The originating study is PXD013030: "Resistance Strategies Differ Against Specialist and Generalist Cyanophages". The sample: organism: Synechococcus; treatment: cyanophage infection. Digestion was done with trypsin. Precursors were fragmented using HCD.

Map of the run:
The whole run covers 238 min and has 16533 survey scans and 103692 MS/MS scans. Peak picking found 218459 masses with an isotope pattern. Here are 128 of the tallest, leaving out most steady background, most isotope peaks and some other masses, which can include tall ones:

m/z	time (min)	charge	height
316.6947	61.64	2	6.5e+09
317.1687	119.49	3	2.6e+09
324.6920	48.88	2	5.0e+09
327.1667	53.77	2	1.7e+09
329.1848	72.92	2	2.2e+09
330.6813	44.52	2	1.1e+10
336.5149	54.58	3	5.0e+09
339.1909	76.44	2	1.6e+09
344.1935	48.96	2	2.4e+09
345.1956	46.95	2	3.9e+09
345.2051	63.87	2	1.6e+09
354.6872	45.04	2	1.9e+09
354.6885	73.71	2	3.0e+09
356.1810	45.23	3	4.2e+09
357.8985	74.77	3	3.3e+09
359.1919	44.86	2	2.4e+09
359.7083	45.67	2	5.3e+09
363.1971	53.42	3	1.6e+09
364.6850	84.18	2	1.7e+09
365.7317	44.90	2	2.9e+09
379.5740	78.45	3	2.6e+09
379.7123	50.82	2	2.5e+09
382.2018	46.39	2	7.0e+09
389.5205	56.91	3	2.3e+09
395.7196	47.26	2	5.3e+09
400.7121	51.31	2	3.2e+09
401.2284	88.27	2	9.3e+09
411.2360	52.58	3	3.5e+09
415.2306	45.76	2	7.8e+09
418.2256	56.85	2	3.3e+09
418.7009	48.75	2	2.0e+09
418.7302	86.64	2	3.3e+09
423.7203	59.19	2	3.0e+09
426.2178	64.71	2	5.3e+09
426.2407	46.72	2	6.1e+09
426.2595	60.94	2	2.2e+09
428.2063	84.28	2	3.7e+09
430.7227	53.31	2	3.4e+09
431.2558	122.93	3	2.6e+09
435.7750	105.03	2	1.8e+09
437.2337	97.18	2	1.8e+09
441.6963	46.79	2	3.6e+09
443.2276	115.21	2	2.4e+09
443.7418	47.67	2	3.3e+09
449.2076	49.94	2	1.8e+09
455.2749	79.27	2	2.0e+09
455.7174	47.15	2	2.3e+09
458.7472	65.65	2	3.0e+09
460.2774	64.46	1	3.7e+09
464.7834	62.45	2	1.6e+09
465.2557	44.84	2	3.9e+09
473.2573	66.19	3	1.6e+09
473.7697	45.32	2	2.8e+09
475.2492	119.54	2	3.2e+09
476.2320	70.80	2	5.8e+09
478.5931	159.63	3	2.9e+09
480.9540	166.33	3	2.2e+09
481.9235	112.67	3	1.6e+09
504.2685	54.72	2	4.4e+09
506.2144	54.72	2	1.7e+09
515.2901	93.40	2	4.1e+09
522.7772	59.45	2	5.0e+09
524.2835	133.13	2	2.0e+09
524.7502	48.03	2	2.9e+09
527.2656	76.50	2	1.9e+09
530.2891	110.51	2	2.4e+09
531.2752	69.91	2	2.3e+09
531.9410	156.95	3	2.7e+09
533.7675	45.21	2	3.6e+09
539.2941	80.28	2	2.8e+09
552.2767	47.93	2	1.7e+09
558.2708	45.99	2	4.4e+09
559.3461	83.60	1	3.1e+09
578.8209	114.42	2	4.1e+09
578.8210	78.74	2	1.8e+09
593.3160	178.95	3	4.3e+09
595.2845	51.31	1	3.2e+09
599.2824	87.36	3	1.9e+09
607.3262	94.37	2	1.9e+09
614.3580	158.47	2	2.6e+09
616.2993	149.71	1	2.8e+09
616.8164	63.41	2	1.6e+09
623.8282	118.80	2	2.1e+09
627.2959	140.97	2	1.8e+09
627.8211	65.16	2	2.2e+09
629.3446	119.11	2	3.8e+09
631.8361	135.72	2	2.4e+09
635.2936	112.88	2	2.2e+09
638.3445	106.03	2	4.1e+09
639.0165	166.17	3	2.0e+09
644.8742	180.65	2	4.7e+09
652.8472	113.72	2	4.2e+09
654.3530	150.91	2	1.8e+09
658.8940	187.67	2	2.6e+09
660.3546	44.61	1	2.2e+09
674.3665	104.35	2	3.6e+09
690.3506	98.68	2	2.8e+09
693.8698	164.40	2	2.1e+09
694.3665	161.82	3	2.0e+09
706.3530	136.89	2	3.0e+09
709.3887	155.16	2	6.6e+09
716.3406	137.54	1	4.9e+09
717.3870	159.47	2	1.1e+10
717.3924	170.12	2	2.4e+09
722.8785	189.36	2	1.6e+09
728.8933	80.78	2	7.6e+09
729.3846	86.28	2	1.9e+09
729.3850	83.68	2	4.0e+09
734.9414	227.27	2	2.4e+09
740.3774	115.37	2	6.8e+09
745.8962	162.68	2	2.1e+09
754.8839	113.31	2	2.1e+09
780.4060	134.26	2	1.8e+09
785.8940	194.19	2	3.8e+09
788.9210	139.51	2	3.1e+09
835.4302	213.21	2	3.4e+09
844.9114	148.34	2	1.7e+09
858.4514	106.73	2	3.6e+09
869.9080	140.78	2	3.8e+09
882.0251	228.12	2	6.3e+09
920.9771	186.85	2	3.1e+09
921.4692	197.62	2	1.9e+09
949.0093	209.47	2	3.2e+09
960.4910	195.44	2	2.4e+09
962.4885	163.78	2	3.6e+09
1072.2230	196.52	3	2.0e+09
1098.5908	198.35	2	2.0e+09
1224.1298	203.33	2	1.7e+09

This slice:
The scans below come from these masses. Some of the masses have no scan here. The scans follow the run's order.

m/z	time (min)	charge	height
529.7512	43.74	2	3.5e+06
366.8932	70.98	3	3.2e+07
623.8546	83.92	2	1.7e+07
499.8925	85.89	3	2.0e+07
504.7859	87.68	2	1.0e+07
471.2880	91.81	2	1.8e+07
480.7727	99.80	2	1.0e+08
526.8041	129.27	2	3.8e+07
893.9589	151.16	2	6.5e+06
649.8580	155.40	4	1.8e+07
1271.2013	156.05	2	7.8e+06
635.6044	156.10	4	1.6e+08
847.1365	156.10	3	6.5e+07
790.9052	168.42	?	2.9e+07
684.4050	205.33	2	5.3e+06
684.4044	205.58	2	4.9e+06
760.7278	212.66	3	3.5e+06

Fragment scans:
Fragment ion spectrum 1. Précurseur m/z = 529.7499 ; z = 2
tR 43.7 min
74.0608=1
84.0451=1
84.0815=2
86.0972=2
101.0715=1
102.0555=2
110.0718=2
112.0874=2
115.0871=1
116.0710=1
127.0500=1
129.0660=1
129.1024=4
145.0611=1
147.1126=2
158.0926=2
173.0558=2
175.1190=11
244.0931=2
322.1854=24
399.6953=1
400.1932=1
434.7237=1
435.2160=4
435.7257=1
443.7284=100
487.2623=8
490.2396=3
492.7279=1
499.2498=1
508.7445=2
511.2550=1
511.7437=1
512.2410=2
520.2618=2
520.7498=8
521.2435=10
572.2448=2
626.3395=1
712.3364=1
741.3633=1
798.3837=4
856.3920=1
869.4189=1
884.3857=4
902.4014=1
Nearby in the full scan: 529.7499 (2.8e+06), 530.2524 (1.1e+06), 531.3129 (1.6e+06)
First choice: GDAGDRPSGAR
How sure: probable, 90%
Interpreted peaks: 101.0715: int(AG-CO), 112.0874: immonium R-NH3, 129.0660: int(AG), 145.0611: a2, 158.0926: y1-NH3, 173.0558: b2, 175.1190: y1, 244.0931: b3, 322.1854: y6++, 399.6953: y8-NH3++, 400.1932: int(AGDR), 434.7237: y9-H2O++, 435.2160: y9-NH3++, 443.7284: y9++, 487.2623: y5, 492.7279: y10-NH3++, 520.7498: p-H2O++, 521.2435: p-NH3++, 572.2448: b6, 626.3395: y6-NH3, 741.3633: y7-NH3, 798.3837: y8-NH3, 856.3920: a10, 869.4189: y9-NH3, 884.3857: b10

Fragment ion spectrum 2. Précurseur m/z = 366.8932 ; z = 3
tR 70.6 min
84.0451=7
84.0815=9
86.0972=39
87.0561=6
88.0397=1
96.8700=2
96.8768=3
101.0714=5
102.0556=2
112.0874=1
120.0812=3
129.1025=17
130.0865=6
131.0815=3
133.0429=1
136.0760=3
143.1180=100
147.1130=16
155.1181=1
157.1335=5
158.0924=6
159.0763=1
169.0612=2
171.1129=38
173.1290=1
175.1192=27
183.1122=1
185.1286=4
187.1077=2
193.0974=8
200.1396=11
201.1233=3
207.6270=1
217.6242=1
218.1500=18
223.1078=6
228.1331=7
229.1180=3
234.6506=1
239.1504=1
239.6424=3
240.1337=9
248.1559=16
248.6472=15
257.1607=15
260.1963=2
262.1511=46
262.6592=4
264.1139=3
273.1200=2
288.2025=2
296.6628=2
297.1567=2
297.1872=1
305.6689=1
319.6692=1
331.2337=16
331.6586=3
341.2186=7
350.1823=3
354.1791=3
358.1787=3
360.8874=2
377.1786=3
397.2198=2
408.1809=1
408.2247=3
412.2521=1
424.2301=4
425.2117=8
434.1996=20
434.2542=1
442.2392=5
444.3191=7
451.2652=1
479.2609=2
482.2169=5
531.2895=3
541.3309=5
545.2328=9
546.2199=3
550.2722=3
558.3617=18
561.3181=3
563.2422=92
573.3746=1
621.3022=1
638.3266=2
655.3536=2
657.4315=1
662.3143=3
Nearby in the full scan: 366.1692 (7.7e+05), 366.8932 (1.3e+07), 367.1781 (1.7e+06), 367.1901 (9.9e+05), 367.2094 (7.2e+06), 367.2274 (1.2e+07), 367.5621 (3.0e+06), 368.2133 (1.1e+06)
First choice: QKNAVNILAK
How sure: secure, 99%
Interpreted peaks: 84.0451: immonium Q-NH3, 84.0815: immonium K-NH3, 86.0972: immonium L/I, 87.0561: immonium N, 101.0714: a1, 129.1025: y1-H2O, 130.0865: y1-NH3, 147.1130: y1, 200.1396: y2-H2O, 201.1233: y2-NH3, 218.1500: y2, 239.1504: b2-H2O, 240.1337: b2-NH3, 257.1607: b2, 262.1511: b5-H2O++, 319.6692: b6-NH3++, 331.2337: y3, 341.2186: int(NIL), 354.1791: b3-NH3, 360.8874: p-H2O+++, 424.2301: b4-H2O, 425.2117: b4-NH3, 442.2392: b4, 444.3191: y4, 541.3309: y5-NH3, 558.3617: y5, 638.3266: b6-NH3, 655.3536: b6, 657.4315: y6

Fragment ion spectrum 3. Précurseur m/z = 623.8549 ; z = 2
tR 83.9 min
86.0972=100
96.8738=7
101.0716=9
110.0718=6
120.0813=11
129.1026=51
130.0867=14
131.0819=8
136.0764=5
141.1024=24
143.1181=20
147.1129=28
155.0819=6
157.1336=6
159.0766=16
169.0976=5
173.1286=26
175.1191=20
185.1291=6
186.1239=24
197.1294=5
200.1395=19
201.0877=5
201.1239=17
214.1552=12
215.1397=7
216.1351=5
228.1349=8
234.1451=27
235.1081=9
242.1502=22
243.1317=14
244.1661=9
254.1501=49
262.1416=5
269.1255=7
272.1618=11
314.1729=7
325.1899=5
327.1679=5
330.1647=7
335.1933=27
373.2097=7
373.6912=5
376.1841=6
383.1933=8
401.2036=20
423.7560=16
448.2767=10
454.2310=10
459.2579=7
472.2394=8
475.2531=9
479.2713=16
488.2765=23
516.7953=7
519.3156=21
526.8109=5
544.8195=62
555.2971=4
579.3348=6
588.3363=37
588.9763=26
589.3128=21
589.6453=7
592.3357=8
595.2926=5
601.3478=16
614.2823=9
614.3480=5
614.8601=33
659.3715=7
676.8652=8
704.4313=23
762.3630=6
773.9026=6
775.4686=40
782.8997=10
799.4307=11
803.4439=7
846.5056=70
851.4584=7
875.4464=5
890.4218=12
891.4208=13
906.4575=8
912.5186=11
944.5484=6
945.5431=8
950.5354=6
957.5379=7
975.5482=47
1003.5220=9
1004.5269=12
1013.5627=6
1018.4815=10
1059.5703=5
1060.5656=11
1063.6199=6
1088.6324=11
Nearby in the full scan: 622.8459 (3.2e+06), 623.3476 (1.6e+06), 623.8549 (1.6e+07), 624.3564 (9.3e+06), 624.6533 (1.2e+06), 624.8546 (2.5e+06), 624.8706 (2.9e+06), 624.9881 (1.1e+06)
First choice: ASLEAAK(+57.02)ALTSK
How sure: probable, 90%
Interpreted peaks: 86.0972: immonium L/I, 129.1026: y1-H2O, 130.0867: y1-NH3, 131.0819: a2, 147.1129: y1, 157.1336: int(AL-CO), 159.0766: b2, 173.1286: int(SL-CO), 185.1291: int(AL), 197.1294: int(LT-H2O), 201.0877: int(EA), 201.1239: int(SL), 215.1397: int(LT), 216.1351: y2-H2O, 234.1451: y2, 244.1661: a3, 254.1501: b3-H2O, 272.1618: b3, 314.1729: int(LEA), 330.1647: int(SLE), 335.1933: y3, 373.2097: a4, 383.1933: b4-H2O, 401.2036: b4, 423.7560: y8++, 448.2767: y4, 454.2310: b5-H2O, 472.2394: b5, 479.2713: y9-H2O++, 488.2765: y9++, 519.3156: y5, 544.8195: y10++, 579.3348: y11-H2O++, 588.3363: y11++, 704.4313: y6, 775.4686: y7, 799.4307: b8, 846.5056: y8, 912.5186: b9, 957.5379: y9-H2O, 975.5482: y9, 1013.5627: b10, 1088.6324: y10

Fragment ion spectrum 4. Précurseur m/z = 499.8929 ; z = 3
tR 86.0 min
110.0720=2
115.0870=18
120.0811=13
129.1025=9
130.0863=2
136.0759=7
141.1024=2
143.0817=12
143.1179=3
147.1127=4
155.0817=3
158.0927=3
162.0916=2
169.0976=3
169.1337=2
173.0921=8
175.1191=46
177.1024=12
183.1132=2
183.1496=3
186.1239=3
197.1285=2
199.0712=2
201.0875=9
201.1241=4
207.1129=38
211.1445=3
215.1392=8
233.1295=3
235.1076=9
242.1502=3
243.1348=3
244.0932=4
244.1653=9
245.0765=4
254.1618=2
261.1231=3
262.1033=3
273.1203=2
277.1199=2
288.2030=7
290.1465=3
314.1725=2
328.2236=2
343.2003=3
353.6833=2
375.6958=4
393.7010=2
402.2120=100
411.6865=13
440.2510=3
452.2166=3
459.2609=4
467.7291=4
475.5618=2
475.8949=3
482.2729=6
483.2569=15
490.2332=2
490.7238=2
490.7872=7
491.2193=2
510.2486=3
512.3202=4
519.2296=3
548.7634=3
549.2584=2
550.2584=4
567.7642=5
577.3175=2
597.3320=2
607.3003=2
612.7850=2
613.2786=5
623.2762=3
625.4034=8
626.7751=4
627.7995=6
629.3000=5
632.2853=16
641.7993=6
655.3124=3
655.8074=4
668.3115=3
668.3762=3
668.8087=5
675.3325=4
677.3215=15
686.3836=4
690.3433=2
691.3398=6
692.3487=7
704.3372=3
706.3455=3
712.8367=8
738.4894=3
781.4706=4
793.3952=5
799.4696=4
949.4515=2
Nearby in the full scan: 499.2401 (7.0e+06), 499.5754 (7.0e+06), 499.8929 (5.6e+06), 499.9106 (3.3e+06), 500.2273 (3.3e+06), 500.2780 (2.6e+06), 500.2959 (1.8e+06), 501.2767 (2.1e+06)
First choice: SFEDTDPRPYDR
How sure: secure, 99%
Interpreted peaks: 120.0811: immonium F, 136.0759: immonium Y, 158.0927: y1-NH3, 175.1191: y1, 207.1129: a2, 233.1295: int(PY-CO), 235.1076: b2, 245.0765: int(ED), 254.1618: int(PR), 261.1231: int(PY), 273.1203: y2-NH3, 277.1199: int(FE), 290.1465: y2, 353.6833: y5++, 393.7010: y6-NH3++, 402.2120: y6++, 510.2486: y8++, 550.2584: y4, 567.7642: y9++, 623.2762: y10-H2O++, 629.3000: int(PRPYD), 632.2853: y10++

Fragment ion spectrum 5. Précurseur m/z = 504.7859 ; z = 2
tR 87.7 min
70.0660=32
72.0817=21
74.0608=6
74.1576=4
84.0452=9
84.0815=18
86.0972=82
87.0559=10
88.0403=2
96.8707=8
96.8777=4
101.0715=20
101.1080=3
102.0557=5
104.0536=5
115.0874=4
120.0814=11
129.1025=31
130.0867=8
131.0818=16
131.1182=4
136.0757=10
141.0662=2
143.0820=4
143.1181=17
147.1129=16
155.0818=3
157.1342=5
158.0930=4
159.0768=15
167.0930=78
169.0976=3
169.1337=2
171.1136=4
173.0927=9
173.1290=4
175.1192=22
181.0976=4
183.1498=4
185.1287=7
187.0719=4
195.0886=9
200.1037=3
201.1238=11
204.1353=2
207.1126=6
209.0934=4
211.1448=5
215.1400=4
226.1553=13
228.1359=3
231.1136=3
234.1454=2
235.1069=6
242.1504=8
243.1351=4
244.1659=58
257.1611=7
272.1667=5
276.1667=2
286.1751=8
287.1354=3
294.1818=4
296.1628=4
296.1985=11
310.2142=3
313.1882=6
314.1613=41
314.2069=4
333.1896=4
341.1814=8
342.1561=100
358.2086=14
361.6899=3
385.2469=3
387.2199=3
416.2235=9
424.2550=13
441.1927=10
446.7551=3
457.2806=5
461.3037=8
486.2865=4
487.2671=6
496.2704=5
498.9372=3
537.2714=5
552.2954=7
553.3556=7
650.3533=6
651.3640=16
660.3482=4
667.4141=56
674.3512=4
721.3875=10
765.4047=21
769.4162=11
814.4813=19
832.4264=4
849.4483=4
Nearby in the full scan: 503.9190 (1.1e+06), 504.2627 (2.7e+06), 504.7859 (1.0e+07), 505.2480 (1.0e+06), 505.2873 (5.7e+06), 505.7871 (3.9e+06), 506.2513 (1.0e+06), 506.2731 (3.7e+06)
First choice: H(+57.02)FPLVNPK
How sure: uncertain, 50%
Lower-ranked matches: (+57.02)-HFPLVNPK (uncertain, 40%)
The peaks do not settle the modification site.
Interpreted peaks for the leading candidate: 70.0660: immonium P, 72.0817: immonium V, 84.0815: immonium K-NH3, 86.0972: immonium L/I, 87.0559: immonium N, 101.1080: immonium K, 120.0814: immonium F, 129.1025: y1-H2O, 130.0867: y1-NH3, 147.1129: y1, 167.0930: a1, 183.1498: int(PL-CO), 211.1448: int(PL), 226.1553: y2-H2O, 244.1659: y2, 310.2142: int(PLV), 314.1613: a2, 341.1814: y3-NH3, 342.1561: b2, 358.2086: y3, 424.2550: int(PLVN), 457.2806: y4, 496.2704: p-NH3++, 552.2954: b4, 651.3640: b5, 667.4141: y6, 765.4047: b6, 814.4813: y7

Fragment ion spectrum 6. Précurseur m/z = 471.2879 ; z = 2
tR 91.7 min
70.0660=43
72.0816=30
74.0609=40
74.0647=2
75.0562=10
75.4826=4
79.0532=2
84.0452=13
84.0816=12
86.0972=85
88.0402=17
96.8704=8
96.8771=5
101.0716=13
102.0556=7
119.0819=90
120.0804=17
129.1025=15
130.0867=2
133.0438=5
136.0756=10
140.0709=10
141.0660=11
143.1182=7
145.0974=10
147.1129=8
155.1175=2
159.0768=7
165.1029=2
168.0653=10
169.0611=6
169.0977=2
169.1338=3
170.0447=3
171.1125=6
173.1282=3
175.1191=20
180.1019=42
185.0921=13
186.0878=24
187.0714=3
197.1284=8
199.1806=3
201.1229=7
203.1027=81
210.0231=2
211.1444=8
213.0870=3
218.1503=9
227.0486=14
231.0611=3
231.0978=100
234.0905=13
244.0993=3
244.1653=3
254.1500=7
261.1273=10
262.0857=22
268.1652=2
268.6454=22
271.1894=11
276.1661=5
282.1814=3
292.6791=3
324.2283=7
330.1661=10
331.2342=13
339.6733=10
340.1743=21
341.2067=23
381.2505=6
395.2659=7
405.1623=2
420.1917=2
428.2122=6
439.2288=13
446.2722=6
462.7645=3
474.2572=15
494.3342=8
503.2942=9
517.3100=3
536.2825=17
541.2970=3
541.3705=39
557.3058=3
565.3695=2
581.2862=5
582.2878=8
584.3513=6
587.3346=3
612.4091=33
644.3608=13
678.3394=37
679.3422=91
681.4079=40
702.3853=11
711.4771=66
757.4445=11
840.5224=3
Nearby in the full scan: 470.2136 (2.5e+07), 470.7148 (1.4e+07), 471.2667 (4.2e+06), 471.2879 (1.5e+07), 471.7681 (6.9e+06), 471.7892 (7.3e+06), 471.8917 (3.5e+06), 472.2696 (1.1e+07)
First choice: TEVAPIIAK
How sure: secure, 99%
Interpreted peaks: 70.0660: immonium P, 72.0816: immonium V, 74.0609: a1, 84.0452: immonium E-H2O, 84.0816: immonium K-NH3, 86.0972: immonium L/I, 102.0556: immonium E, 129.1025: y1-H2O, 130.0867: y1-NH3, 147.1129: y1, 201.1229: y2-NH3, 203.1027: a2, 213.0870: b2-H2O, 218.1503: y2, 231.0978: b2, 268.1652: int(VAP), 271.1894: y5++, 282.1814: int(API), 324.2283: int(PII), 330.1661: b3, 331.2342: y3, 381.2505: int(VAPI), 395.2659: int(APII), 541.3705: y5, 612.4091: y6, 711.4771: y7, 840.5224: y8

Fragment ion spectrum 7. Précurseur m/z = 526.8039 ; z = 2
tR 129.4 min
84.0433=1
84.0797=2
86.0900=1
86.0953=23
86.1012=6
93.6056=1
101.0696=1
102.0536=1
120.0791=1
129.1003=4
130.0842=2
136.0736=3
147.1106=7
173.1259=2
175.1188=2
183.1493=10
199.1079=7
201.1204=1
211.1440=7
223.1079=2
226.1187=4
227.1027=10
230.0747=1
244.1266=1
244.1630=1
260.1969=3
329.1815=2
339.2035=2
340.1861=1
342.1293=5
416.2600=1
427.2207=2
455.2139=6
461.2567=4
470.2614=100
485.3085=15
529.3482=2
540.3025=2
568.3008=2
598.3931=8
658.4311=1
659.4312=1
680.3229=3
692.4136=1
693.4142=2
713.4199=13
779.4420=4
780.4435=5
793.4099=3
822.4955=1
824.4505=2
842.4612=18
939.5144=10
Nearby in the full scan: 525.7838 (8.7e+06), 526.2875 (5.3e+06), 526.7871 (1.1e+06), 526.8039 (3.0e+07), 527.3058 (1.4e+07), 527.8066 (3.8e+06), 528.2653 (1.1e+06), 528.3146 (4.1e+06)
First choice: LPEDLPQIK
How sure: secure, 99%
Interpreted peaks: 84.0433: immonium E-H2O, 84.0797: immonium K-NH3, 86.0953: immonium L/I, 101.0696: immonium Q, 102.0536: immonium E, 130.0842: y1-NH3, 147.1106: y1, 183.1493: a2, 199.1079: int(PE-CO), 211.1440: b2, 226.1187: int(PQ), 227.1027: int(PE), 260.1969: y2, 339.2035: int(LPQ), 340.1861: b3, 342.1293: int(PED), 427.2207: a4, 455.2139: b4, 461.2567: y8-H2O++, 470.2614: y8++, 485.3085: y4, 540.3025: a5, 568.3008: b5, 598.3931: y5, 680.3229: int(PEDLPQ), 713.4199: y6, 793.4099: b7, 824.4505: y7-H2O, 842.4612: y7, 939.5144: y8

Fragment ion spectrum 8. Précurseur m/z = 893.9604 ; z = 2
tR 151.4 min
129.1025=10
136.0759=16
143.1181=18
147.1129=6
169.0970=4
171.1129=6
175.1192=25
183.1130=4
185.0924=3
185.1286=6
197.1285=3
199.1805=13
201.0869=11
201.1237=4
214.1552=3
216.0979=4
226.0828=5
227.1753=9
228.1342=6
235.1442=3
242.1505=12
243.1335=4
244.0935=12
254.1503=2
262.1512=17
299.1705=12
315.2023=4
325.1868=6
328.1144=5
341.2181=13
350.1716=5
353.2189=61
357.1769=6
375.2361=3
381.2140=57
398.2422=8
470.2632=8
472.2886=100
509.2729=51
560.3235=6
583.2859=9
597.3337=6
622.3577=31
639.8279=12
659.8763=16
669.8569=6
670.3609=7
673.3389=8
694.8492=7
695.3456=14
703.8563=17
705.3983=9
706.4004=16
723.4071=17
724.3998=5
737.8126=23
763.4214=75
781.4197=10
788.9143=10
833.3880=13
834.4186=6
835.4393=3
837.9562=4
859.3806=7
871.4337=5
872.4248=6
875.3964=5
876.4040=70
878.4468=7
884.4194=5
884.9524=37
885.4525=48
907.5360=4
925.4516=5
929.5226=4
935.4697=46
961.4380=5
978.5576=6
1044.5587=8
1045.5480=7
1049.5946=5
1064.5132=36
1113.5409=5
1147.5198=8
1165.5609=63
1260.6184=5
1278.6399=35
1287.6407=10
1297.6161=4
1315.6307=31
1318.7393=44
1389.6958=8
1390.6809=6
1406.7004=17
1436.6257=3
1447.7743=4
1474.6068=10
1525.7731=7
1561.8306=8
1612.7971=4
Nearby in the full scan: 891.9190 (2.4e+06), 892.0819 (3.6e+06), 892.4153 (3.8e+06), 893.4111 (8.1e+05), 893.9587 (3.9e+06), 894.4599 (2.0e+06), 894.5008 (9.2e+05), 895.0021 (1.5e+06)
First choice: (-17.03)-QVGIQLTEGDGPHPLSR
How sure: secure, 99%
Interpreted peaks: 143.1181: int(GI-CO), 171.1129: int(GI), 175.1192: y1, 183.1130: a2, 201.1237: int(LS), 214.1552: int(IQ-CO), 242.1505: int(IQ), 262.1512: y2, 299.1705: int(GIQ), 353.2189: a4, 375.2361: y3, 381.2140: b4, 398.2422: int(VGIQ), 472.2886: y4, 509.2729: b5, 583.2859: y11++, 622.3577: b6, 639.8279: y12++, 694.8492: y13-H2O++, 695.3456: y13-NH3++, 703.8563: y13++, 705.3983: b7-H2O, 706.4004: y6, 723.4071: b7, 763.4214: y7, 788.9143: y15++, 878.4468: y8, 884.9524: p-H2O++, 885.4525: p-NH3++, 935.4697: y9, 1064.5132: y10, 1165.5609: y11, 1278.6399: y12, 1287.6407: a13, 1297.6161: b13-H2O, 1315.6307: b13, 1406.7004: y13, 1525.7731: b15, 1612.7971: b16

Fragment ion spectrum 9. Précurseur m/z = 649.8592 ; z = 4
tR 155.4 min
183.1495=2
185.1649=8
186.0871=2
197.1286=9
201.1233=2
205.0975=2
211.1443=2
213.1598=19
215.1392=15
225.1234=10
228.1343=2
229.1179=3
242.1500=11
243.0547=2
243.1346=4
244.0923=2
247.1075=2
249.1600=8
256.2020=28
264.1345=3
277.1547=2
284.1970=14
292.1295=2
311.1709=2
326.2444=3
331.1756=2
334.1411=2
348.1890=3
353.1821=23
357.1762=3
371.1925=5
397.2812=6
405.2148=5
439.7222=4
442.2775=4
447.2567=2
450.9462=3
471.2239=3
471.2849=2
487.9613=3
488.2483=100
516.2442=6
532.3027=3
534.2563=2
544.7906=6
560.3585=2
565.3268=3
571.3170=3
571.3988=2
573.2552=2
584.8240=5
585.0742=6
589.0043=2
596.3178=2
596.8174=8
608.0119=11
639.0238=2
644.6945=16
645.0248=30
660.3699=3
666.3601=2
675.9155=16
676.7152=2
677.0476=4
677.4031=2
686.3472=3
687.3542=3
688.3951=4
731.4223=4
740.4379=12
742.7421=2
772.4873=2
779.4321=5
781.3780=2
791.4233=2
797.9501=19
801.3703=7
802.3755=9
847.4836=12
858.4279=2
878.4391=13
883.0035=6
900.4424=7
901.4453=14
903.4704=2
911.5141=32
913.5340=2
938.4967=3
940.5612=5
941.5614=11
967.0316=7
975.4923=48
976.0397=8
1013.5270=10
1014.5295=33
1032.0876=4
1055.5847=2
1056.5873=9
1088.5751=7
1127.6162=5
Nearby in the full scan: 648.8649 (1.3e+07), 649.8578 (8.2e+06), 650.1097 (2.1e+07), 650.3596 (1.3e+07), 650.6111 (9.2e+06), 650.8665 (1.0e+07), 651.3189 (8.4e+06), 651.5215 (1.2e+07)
First choice: not identified

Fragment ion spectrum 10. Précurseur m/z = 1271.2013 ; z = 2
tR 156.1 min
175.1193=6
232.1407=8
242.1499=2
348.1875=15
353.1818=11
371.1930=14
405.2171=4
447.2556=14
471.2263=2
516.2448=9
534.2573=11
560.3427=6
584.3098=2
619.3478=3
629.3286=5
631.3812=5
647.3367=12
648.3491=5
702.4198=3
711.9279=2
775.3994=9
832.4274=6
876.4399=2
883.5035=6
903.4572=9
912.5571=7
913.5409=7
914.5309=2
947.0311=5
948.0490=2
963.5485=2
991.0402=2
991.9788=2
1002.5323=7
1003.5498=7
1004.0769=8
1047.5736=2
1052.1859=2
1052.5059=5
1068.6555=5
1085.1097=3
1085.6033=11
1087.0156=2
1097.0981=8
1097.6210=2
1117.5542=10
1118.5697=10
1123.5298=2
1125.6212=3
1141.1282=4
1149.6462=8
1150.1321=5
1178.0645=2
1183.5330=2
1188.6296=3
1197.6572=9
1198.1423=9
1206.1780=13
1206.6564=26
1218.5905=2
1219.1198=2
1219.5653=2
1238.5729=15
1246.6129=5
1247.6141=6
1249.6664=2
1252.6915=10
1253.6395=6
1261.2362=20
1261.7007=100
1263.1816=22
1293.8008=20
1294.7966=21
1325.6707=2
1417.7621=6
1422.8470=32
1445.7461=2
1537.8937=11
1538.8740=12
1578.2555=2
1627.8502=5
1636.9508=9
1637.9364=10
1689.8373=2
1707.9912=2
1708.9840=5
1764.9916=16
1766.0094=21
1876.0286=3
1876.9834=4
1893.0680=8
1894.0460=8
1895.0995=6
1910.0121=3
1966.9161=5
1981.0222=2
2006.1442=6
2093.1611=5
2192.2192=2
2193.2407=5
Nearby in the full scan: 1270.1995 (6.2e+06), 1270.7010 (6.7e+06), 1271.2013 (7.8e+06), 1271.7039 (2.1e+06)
First choice: ELQYLQGAVDEPKRPLAAIVGGSK at M+2
How sure: secure, 99%
Interpreted peaks: 242.1499: int(LQ), 348.1875: y4, 353.1818: b3-H2O, 371.1930: b3, 405.2171: int(LQY), 447.2556: y5, 516.2448: b4-H2O, 534.2573: b4, 560.3427: y6, 619.3478: a5, 629.3286: b5-H2O, 631.3812: y7, 647.3367: b5, 702.4198: y8, 711.9279: y14++, 775.3994: b6, 832.4274: b7, 903.4572: b8, 912.5571: y10, 947.0311: y19++, 1002.5323: b9, 1068.6555: y11, 1085.1097: y21++, 1085.6033: y21++ iso1, 1117.5542: b10, 1188.6296: b23-NH3++, 1246.6129: b11, 1247.6141: b11 iso1, 1261.7007: p-NH3++, 1293.8008: y13, 1294.7966: y13 iso1, 1422.8470: y14, 1537.8937: y15, 1627.8502: b14, 1636.9508: y16, 1707.9912: y17, 1708.9840: y17 iso1, 1764.9916: y18, 1766.0094: y18 iso1, 1876.0286: y19-NH3, 1893.0680: y19, 2006.1442: y20, 2093.1611: b19, 2192.2192: b20, 2193.2407: b20 iso1

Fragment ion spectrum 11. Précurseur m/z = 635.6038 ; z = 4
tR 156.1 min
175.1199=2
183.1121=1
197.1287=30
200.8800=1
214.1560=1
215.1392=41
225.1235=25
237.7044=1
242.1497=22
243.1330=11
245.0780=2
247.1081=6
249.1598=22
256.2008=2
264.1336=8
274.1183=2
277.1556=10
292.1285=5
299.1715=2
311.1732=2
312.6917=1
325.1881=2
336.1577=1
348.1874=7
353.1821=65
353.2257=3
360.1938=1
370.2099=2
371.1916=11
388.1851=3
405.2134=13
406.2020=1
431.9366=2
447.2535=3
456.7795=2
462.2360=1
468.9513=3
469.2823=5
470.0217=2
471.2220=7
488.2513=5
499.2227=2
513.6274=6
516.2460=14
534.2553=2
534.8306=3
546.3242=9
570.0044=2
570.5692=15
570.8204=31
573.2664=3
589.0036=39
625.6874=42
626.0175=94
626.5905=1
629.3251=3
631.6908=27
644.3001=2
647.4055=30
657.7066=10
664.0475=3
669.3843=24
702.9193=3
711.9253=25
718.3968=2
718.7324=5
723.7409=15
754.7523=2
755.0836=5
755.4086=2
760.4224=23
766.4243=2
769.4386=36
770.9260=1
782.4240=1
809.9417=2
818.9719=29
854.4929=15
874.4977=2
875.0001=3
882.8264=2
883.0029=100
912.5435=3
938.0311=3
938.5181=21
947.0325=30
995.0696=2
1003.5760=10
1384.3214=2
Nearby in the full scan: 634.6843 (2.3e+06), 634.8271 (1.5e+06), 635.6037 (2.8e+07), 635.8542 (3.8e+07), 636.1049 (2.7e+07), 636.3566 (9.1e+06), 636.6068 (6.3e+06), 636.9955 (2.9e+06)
First choice: ELQYLQGAVDEPKRPLAAIVGGSK
How sure: secure, 99%
Interpreted peaks: 214.1560: int(LQ-CO), 215.1392: a2, 225.1235: b2-H2O, 242.1497: int(LQ), 243.1330: b2, 245.0780: int(DE), 249.1598: int(YL-CO), 264.1336: int(QY-CO), 277.1556: int(YL), 292.1285: int(QY), 299.1715: int(LQG), 348.1874: y4, 353.1821: b3-H2O, 370.2099: int(LQGA), 371.1916: b3, 405.2134: int(LQY), 431.9366: y13+++, 447.2535: y5, 456.7795: y10++, 462.2360: int(YLQG), 516.2460: b4-H2O, 534.2553: b4, 534.8306: y11++, 589.0036: y18+++, 629.3251: b5-H2O, 631.6908: y19+++, 647.4055: y13++, 669.3843: y20+++, 702.9193: y14-H2O++, 711.9253: y14++, 723.7409: y21+++, 766.4243: y22+++, 769.4386: y15++, 818.9719: y16++, 854.4929: y17++, 874.4977: y18-NH3++, 875.0001: y18-NH3++ iso1, 883.0029: y18++, 912.5435: y10, 938.0311: y19-H2O++, 938.5181: y19-NH3++, 947.0325: y19++, 995.0696: y20-NH3++, 1003.5760: y20++

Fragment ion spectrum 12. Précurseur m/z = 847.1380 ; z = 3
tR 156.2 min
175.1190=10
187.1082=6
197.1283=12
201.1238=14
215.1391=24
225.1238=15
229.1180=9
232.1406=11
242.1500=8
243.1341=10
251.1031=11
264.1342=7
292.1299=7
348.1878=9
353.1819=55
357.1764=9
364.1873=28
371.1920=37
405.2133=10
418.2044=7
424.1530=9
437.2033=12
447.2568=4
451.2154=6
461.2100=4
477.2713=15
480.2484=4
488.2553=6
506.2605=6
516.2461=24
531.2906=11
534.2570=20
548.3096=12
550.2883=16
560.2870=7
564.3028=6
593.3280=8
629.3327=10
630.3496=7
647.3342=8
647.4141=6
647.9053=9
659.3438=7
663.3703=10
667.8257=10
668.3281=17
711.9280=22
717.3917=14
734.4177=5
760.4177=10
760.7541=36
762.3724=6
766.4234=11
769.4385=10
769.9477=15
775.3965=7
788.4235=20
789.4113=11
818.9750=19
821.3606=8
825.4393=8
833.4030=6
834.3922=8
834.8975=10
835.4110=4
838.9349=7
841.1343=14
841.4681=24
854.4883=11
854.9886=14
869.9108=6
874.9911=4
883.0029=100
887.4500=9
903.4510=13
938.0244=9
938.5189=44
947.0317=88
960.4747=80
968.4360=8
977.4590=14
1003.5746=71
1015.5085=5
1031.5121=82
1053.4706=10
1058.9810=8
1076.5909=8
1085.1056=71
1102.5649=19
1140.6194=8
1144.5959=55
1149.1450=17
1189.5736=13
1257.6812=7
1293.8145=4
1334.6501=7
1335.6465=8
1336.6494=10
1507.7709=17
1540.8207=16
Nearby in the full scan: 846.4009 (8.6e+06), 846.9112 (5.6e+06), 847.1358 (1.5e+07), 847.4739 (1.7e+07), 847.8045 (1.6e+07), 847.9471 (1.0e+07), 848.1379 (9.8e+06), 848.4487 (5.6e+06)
The same neutral mass as scan 11, in a different charge state and at about the same time. Recurring here: that scan's y14++, y15++, y16++, y17++, y18++, y19++, y20++ and y22+++.
First choice: ELQYLQGAVDEPKRPLAAIVGGSK
How sure: secure, 99%
Interpreted peaks: 215.1391: a2, 225.1238: b2-H2O, 242.1500: int(LQ), 243.1341: b2, 264.1342: int(QY-CO), 292.1299: int(QY), 348.1878: y4, 353.1819: b3-H2O, 371.1920: b3, 405.2133: int(LQY), 447.2568: y5, 506.2605: a4, 516.2461: b4-H2O, 534.2570: b4, 629.3327: b5-H2O, 647.3342: b5, 711.9280: y14++, 766.4234: y22+++, 769.4385: y15++, 775.3965: b6, 818.9750: y16++, 841.1343: p-H2O+++, 841.4681: p-NH3+++, 854.4883: y17++, 854.9886: y17++ iso1, 883.0029: y18++, 903.4510: b8, 938.0244: y19-H2O++, 938.5189: y19-NH3++, 947.0317: y19++, 1003.5746: y20++, 1076.5909: y21-NH3++, 1085.1056: y21++, 1140.6194: y22-NH3++, 1149.1450: y22++, 1293.8145: y13

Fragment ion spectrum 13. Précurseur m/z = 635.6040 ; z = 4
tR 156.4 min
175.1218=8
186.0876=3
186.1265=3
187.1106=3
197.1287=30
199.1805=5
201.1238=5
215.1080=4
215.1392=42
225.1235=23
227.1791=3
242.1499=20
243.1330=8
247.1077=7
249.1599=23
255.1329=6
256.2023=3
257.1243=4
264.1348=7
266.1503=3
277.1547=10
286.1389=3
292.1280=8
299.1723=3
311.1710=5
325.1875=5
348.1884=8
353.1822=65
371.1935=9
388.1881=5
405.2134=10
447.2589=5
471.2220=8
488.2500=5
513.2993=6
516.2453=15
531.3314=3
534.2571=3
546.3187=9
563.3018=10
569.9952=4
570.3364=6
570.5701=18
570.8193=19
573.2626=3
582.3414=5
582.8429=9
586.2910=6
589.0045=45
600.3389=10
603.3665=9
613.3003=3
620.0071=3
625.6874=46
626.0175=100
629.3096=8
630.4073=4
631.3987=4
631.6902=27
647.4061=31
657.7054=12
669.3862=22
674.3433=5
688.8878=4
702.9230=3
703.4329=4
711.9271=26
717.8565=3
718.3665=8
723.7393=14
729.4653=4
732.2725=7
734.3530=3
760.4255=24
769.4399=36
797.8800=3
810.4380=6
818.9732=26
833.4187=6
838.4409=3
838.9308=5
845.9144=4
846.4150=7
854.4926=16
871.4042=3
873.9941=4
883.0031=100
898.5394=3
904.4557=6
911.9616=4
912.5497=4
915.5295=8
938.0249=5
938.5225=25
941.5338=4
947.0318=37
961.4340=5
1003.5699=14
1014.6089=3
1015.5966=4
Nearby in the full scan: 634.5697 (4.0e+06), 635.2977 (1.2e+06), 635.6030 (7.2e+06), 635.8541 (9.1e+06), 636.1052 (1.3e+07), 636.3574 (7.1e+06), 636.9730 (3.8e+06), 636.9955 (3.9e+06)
Same precursor as scan 11 and at about the same time. The peaks in common include scan 11's y17++, y18++, y18+++, y19++, y19+++, y20++, y20+++ and y21+++.
First choice: ELQYLQGAVDEPKRPLAAIVGGSK
How sure: secure, 99%
Interpreted peaks: 186.0876: int(QG), 215.1392: a2, 225.1235: b2-H2O, 242.1499: int(LQ), 243.1330: b2, 249.1599: int(YL-CO), 257.1243: int(QGA), 264.1348: int(QY-CO), 277.1547: int(YL), 286.1389: int(AVD), 292.1280: int(QY), 299.1723: int(LQG), 348.1884: y4, 353.1822: b3-H2O, 371.1935: b3, 405.2134: int(LQY), 447.2589: y5, 513.2993: y15+++, 516.2453: b4-H2O, 534.2571: b4, 546.3187: y16+++, 569.9952: y17+++, 589.0045: y18+++, 631.6902: y19+++, 647.4061: y13++, 669.3862: y20+++, 702.9230: y14-H2O++, 711.9271: y14++, 723.7393: y21+++, 769.4399: y15++, 818.9732: y16++, 854.4926: y17++, 873.9941: y18-H2O++, 883.0031: y18++, 912.5497: y10, 938.0249: y19-H2O++, 938.5225: y19-NH3++, 947.0318: y19++, 1003.5699: y20++

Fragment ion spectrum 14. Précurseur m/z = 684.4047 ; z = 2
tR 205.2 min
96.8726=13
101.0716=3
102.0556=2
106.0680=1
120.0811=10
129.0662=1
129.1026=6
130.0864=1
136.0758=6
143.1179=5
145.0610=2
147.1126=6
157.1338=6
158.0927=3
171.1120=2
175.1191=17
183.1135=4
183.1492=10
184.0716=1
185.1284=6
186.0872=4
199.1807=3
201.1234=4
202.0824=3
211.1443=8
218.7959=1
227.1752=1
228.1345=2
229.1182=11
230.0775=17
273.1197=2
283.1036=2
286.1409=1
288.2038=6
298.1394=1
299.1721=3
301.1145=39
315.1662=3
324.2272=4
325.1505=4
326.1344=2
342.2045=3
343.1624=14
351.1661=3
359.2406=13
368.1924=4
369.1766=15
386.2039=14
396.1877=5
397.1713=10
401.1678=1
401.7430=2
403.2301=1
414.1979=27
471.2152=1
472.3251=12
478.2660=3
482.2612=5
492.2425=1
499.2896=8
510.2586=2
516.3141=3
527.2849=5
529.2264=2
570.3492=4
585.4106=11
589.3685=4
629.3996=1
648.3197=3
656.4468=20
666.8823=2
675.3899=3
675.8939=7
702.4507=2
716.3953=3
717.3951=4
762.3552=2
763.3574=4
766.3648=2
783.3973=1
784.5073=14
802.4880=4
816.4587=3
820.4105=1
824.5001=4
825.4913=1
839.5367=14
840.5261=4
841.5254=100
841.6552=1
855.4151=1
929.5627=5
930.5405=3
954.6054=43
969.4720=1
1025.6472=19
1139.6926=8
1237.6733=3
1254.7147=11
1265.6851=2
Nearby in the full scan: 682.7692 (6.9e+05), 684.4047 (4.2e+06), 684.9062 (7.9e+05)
First choice: IN(+0.98)NALGQALLALR
How sure: secure, 99%
Interpreted peaks: 101.0716: immonium Q, 143.1179: int(LG-CO), 157.1338: int(AL-CO), 158.0927: y1-NH3, 171.1120: int(LG), 175.1191: y1, 185.1284: int(AL), 186.0872: int(NA), 199.1807: int(LL-CO), 201.1234: a2, 202.0824: int(N(+0.98)N-CO), 227.1752: int(LL), 229.1182: b2, 230.0775: int(N(+0.98)N), 288.2038: y2, 299.1721: int(NAL), 301.1145: int(N(+0.98)NA), 315.1662: a3, 325.1505: b3-H2O, 326.1344: b3-NH3, 343.1624: b3, 359.2406: y3, 386.2039: a4, 396.1877: b4-H2O, 397.1713: b4-NH3, 414.1979: b4, 472.3251: y4, 499.2896: a5, 510.2586: b5-NH3, 527.2849: b5, 570.3492: y11++, 585.4106: y5, 656.4468: y6, 675.8939: p-NH3++, 783.3973: b8, 784.5073: y7, 824.5001: y8-NH3, 841.5254: y8, 954.6054: y9, 1025.6472: y10, 1139.6926: y11, 1254.7147: y12

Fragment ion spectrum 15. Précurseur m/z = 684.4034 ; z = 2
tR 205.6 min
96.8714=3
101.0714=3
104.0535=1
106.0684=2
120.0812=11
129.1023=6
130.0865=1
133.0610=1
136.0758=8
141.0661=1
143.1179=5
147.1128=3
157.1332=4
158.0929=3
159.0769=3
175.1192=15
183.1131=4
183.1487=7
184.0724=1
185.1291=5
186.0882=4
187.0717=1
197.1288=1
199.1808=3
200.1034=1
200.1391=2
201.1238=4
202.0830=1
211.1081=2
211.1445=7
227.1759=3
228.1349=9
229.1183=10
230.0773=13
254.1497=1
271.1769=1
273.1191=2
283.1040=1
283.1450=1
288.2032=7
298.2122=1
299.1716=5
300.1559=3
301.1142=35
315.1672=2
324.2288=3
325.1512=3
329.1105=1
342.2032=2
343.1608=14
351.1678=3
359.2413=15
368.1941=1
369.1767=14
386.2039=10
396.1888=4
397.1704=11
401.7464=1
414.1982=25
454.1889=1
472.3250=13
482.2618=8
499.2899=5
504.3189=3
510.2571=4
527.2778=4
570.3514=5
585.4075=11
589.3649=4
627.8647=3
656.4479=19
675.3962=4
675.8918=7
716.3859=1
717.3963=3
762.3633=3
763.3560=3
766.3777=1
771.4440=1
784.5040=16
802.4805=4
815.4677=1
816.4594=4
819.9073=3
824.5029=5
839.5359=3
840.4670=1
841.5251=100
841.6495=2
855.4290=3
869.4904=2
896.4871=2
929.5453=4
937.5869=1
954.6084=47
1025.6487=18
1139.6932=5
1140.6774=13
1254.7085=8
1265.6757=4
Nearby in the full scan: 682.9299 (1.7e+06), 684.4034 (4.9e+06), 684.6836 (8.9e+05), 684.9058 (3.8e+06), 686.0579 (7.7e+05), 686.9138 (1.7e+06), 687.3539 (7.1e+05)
Same precursor as scan 14 and at about the same time. The peaks in common include scan 14's y6, y7, y8, y9, y10, y11, y11++ and y12.
First choice: IN(+0.98)NALGQALLALR
How sure: favoured, 80%
Lower-ranked matches: INN(+0.98)ALGQALLALR (outside chance, 20%)
The peaks do not settle the modification site.
Interpreted peaks for the leading candidate: 101.0714: immonium Q, 157.1332: int(AL-CO), 158.0929: y1-NH3, 175.1192: y1, 185.1291: int(AL), 186.0882: int(NA), 199.1808: int(LL-CO), 200.1034: int(QA), 201.1238: a2, 202.0830: int(N(+0.98)N-CO), 211.1081: b2-H2O, 227.1759: int(LL), 229.1183: b2, 230.0773: int(N(+0.98)N), 271.1769: y2-NH3, 288.2032: y2, 298.2122: int(ALL), 299.1716: int(NAL), 301.1142: int(N(+0.98)NA), 315.1672: a3, 325.1512: b3-H2O, 343.1608: b3, 359.2413: y3, 386.2039: a4, 396.1888: b4-H2O, 397.1704: b4-NH3, 414.1982: b4, 472.3250: y4, 499.2899: a5, 510.2571: b5-NH3, 527.2778: b5, 570.3514: y11++, 585.4075: y5, 627.8647: y12++, 656.4479: y6, 675.3962: p-H2O++, 675.8918: p-NH3++, 766.3777: b8-NH3, 784.5040: y7, 824.5029: y8-NH3, 841.5251: y8, 896.4871: b9, 937.5869: y9-NH3, 954.6084: y9, 1025.6487: y10, 1139.6932: y11, 1254.7085: y12

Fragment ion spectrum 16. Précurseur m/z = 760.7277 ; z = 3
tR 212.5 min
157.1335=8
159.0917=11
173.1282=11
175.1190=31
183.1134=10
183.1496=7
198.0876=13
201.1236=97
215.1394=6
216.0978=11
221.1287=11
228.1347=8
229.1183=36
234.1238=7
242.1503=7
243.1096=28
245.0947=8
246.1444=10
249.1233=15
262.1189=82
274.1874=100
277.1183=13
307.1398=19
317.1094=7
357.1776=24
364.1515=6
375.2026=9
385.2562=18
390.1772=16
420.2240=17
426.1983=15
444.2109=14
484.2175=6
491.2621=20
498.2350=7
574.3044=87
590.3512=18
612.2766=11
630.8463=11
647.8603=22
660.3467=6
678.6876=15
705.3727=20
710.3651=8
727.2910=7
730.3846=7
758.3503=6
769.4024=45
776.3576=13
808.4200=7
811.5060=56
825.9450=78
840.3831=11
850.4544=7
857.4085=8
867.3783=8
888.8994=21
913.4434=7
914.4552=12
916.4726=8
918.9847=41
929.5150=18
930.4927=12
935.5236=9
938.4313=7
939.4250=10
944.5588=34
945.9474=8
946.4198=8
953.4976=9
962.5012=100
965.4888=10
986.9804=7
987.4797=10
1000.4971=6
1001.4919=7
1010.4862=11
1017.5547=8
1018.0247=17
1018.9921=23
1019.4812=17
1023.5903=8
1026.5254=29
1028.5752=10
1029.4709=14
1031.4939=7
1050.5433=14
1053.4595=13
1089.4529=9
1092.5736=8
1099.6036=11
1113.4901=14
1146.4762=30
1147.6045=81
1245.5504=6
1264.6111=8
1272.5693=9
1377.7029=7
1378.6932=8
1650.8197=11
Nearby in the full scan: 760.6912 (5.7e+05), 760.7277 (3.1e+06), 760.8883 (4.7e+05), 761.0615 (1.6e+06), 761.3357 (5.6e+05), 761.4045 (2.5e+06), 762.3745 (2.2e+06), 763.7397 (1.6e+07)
First choice: DLQSWLQDDRPDPLLVDVR
How sure: secure, 99%
Interpreted peaks: 159.0917: immonium W, 175.1190: y1, 198.0876: int(QS-H2O), 201.1236: a2, 216.0978: int(QS), 229.1183: b2, 242.1503: int(LQ), 274.1874: y2, 357.1776: b3, 426.1983: b4-H2O, 444.2109: b4, 484.2175: int(DDRP), 590.3512: y10++, 612.2766: b5-H2O, 647.8603: y11++, 705.3727: y12++, 769.4024: y13++, 811.5060: y7, 825.9450: y14++, 918.9847: y15++, 953.4976: y16-H2O++, 962.5012: y16++, 1018.0247: y17-NH3++, 1023.5903: y9, 1026.5254: y17++

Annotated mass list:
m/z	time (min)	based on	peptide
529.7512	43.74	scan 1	GDAGDRPSGAR
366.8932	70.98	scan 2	QKNAVNILAK
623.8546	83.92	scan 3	ASLEAAK(+57.02)ALTSK
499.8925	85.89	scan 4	SFEDTDPRPYDR
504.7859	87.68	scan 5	H(+57.02)FPLVNPK (site uncertain)
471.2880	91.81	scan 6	TEVAPIIAK
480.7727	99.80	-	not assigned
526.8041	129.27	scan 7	LPEDLPQIK
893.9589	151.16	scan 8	(-17.03)-QVGIQLTEGDGPHPLSR
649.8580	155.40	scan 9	not assigned
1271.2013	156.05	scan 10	ELQYLQGAVDEPKRPLAAIVGGSK at M+2
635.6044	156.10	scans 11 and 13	ELQYLQGAVDEPKRPLAAIVGGSK
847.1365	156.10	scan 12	ELQYLQGAVDEPKRPLAAIVGGSK
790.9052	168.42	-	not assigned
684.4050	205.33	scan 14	IN(+0.98)NALGQALLALR
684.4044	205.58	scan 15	IN(+0.98)NALGQALLALR (site uncertain)
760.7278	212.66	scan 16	DLQSWLQDDRPDPLLVDVR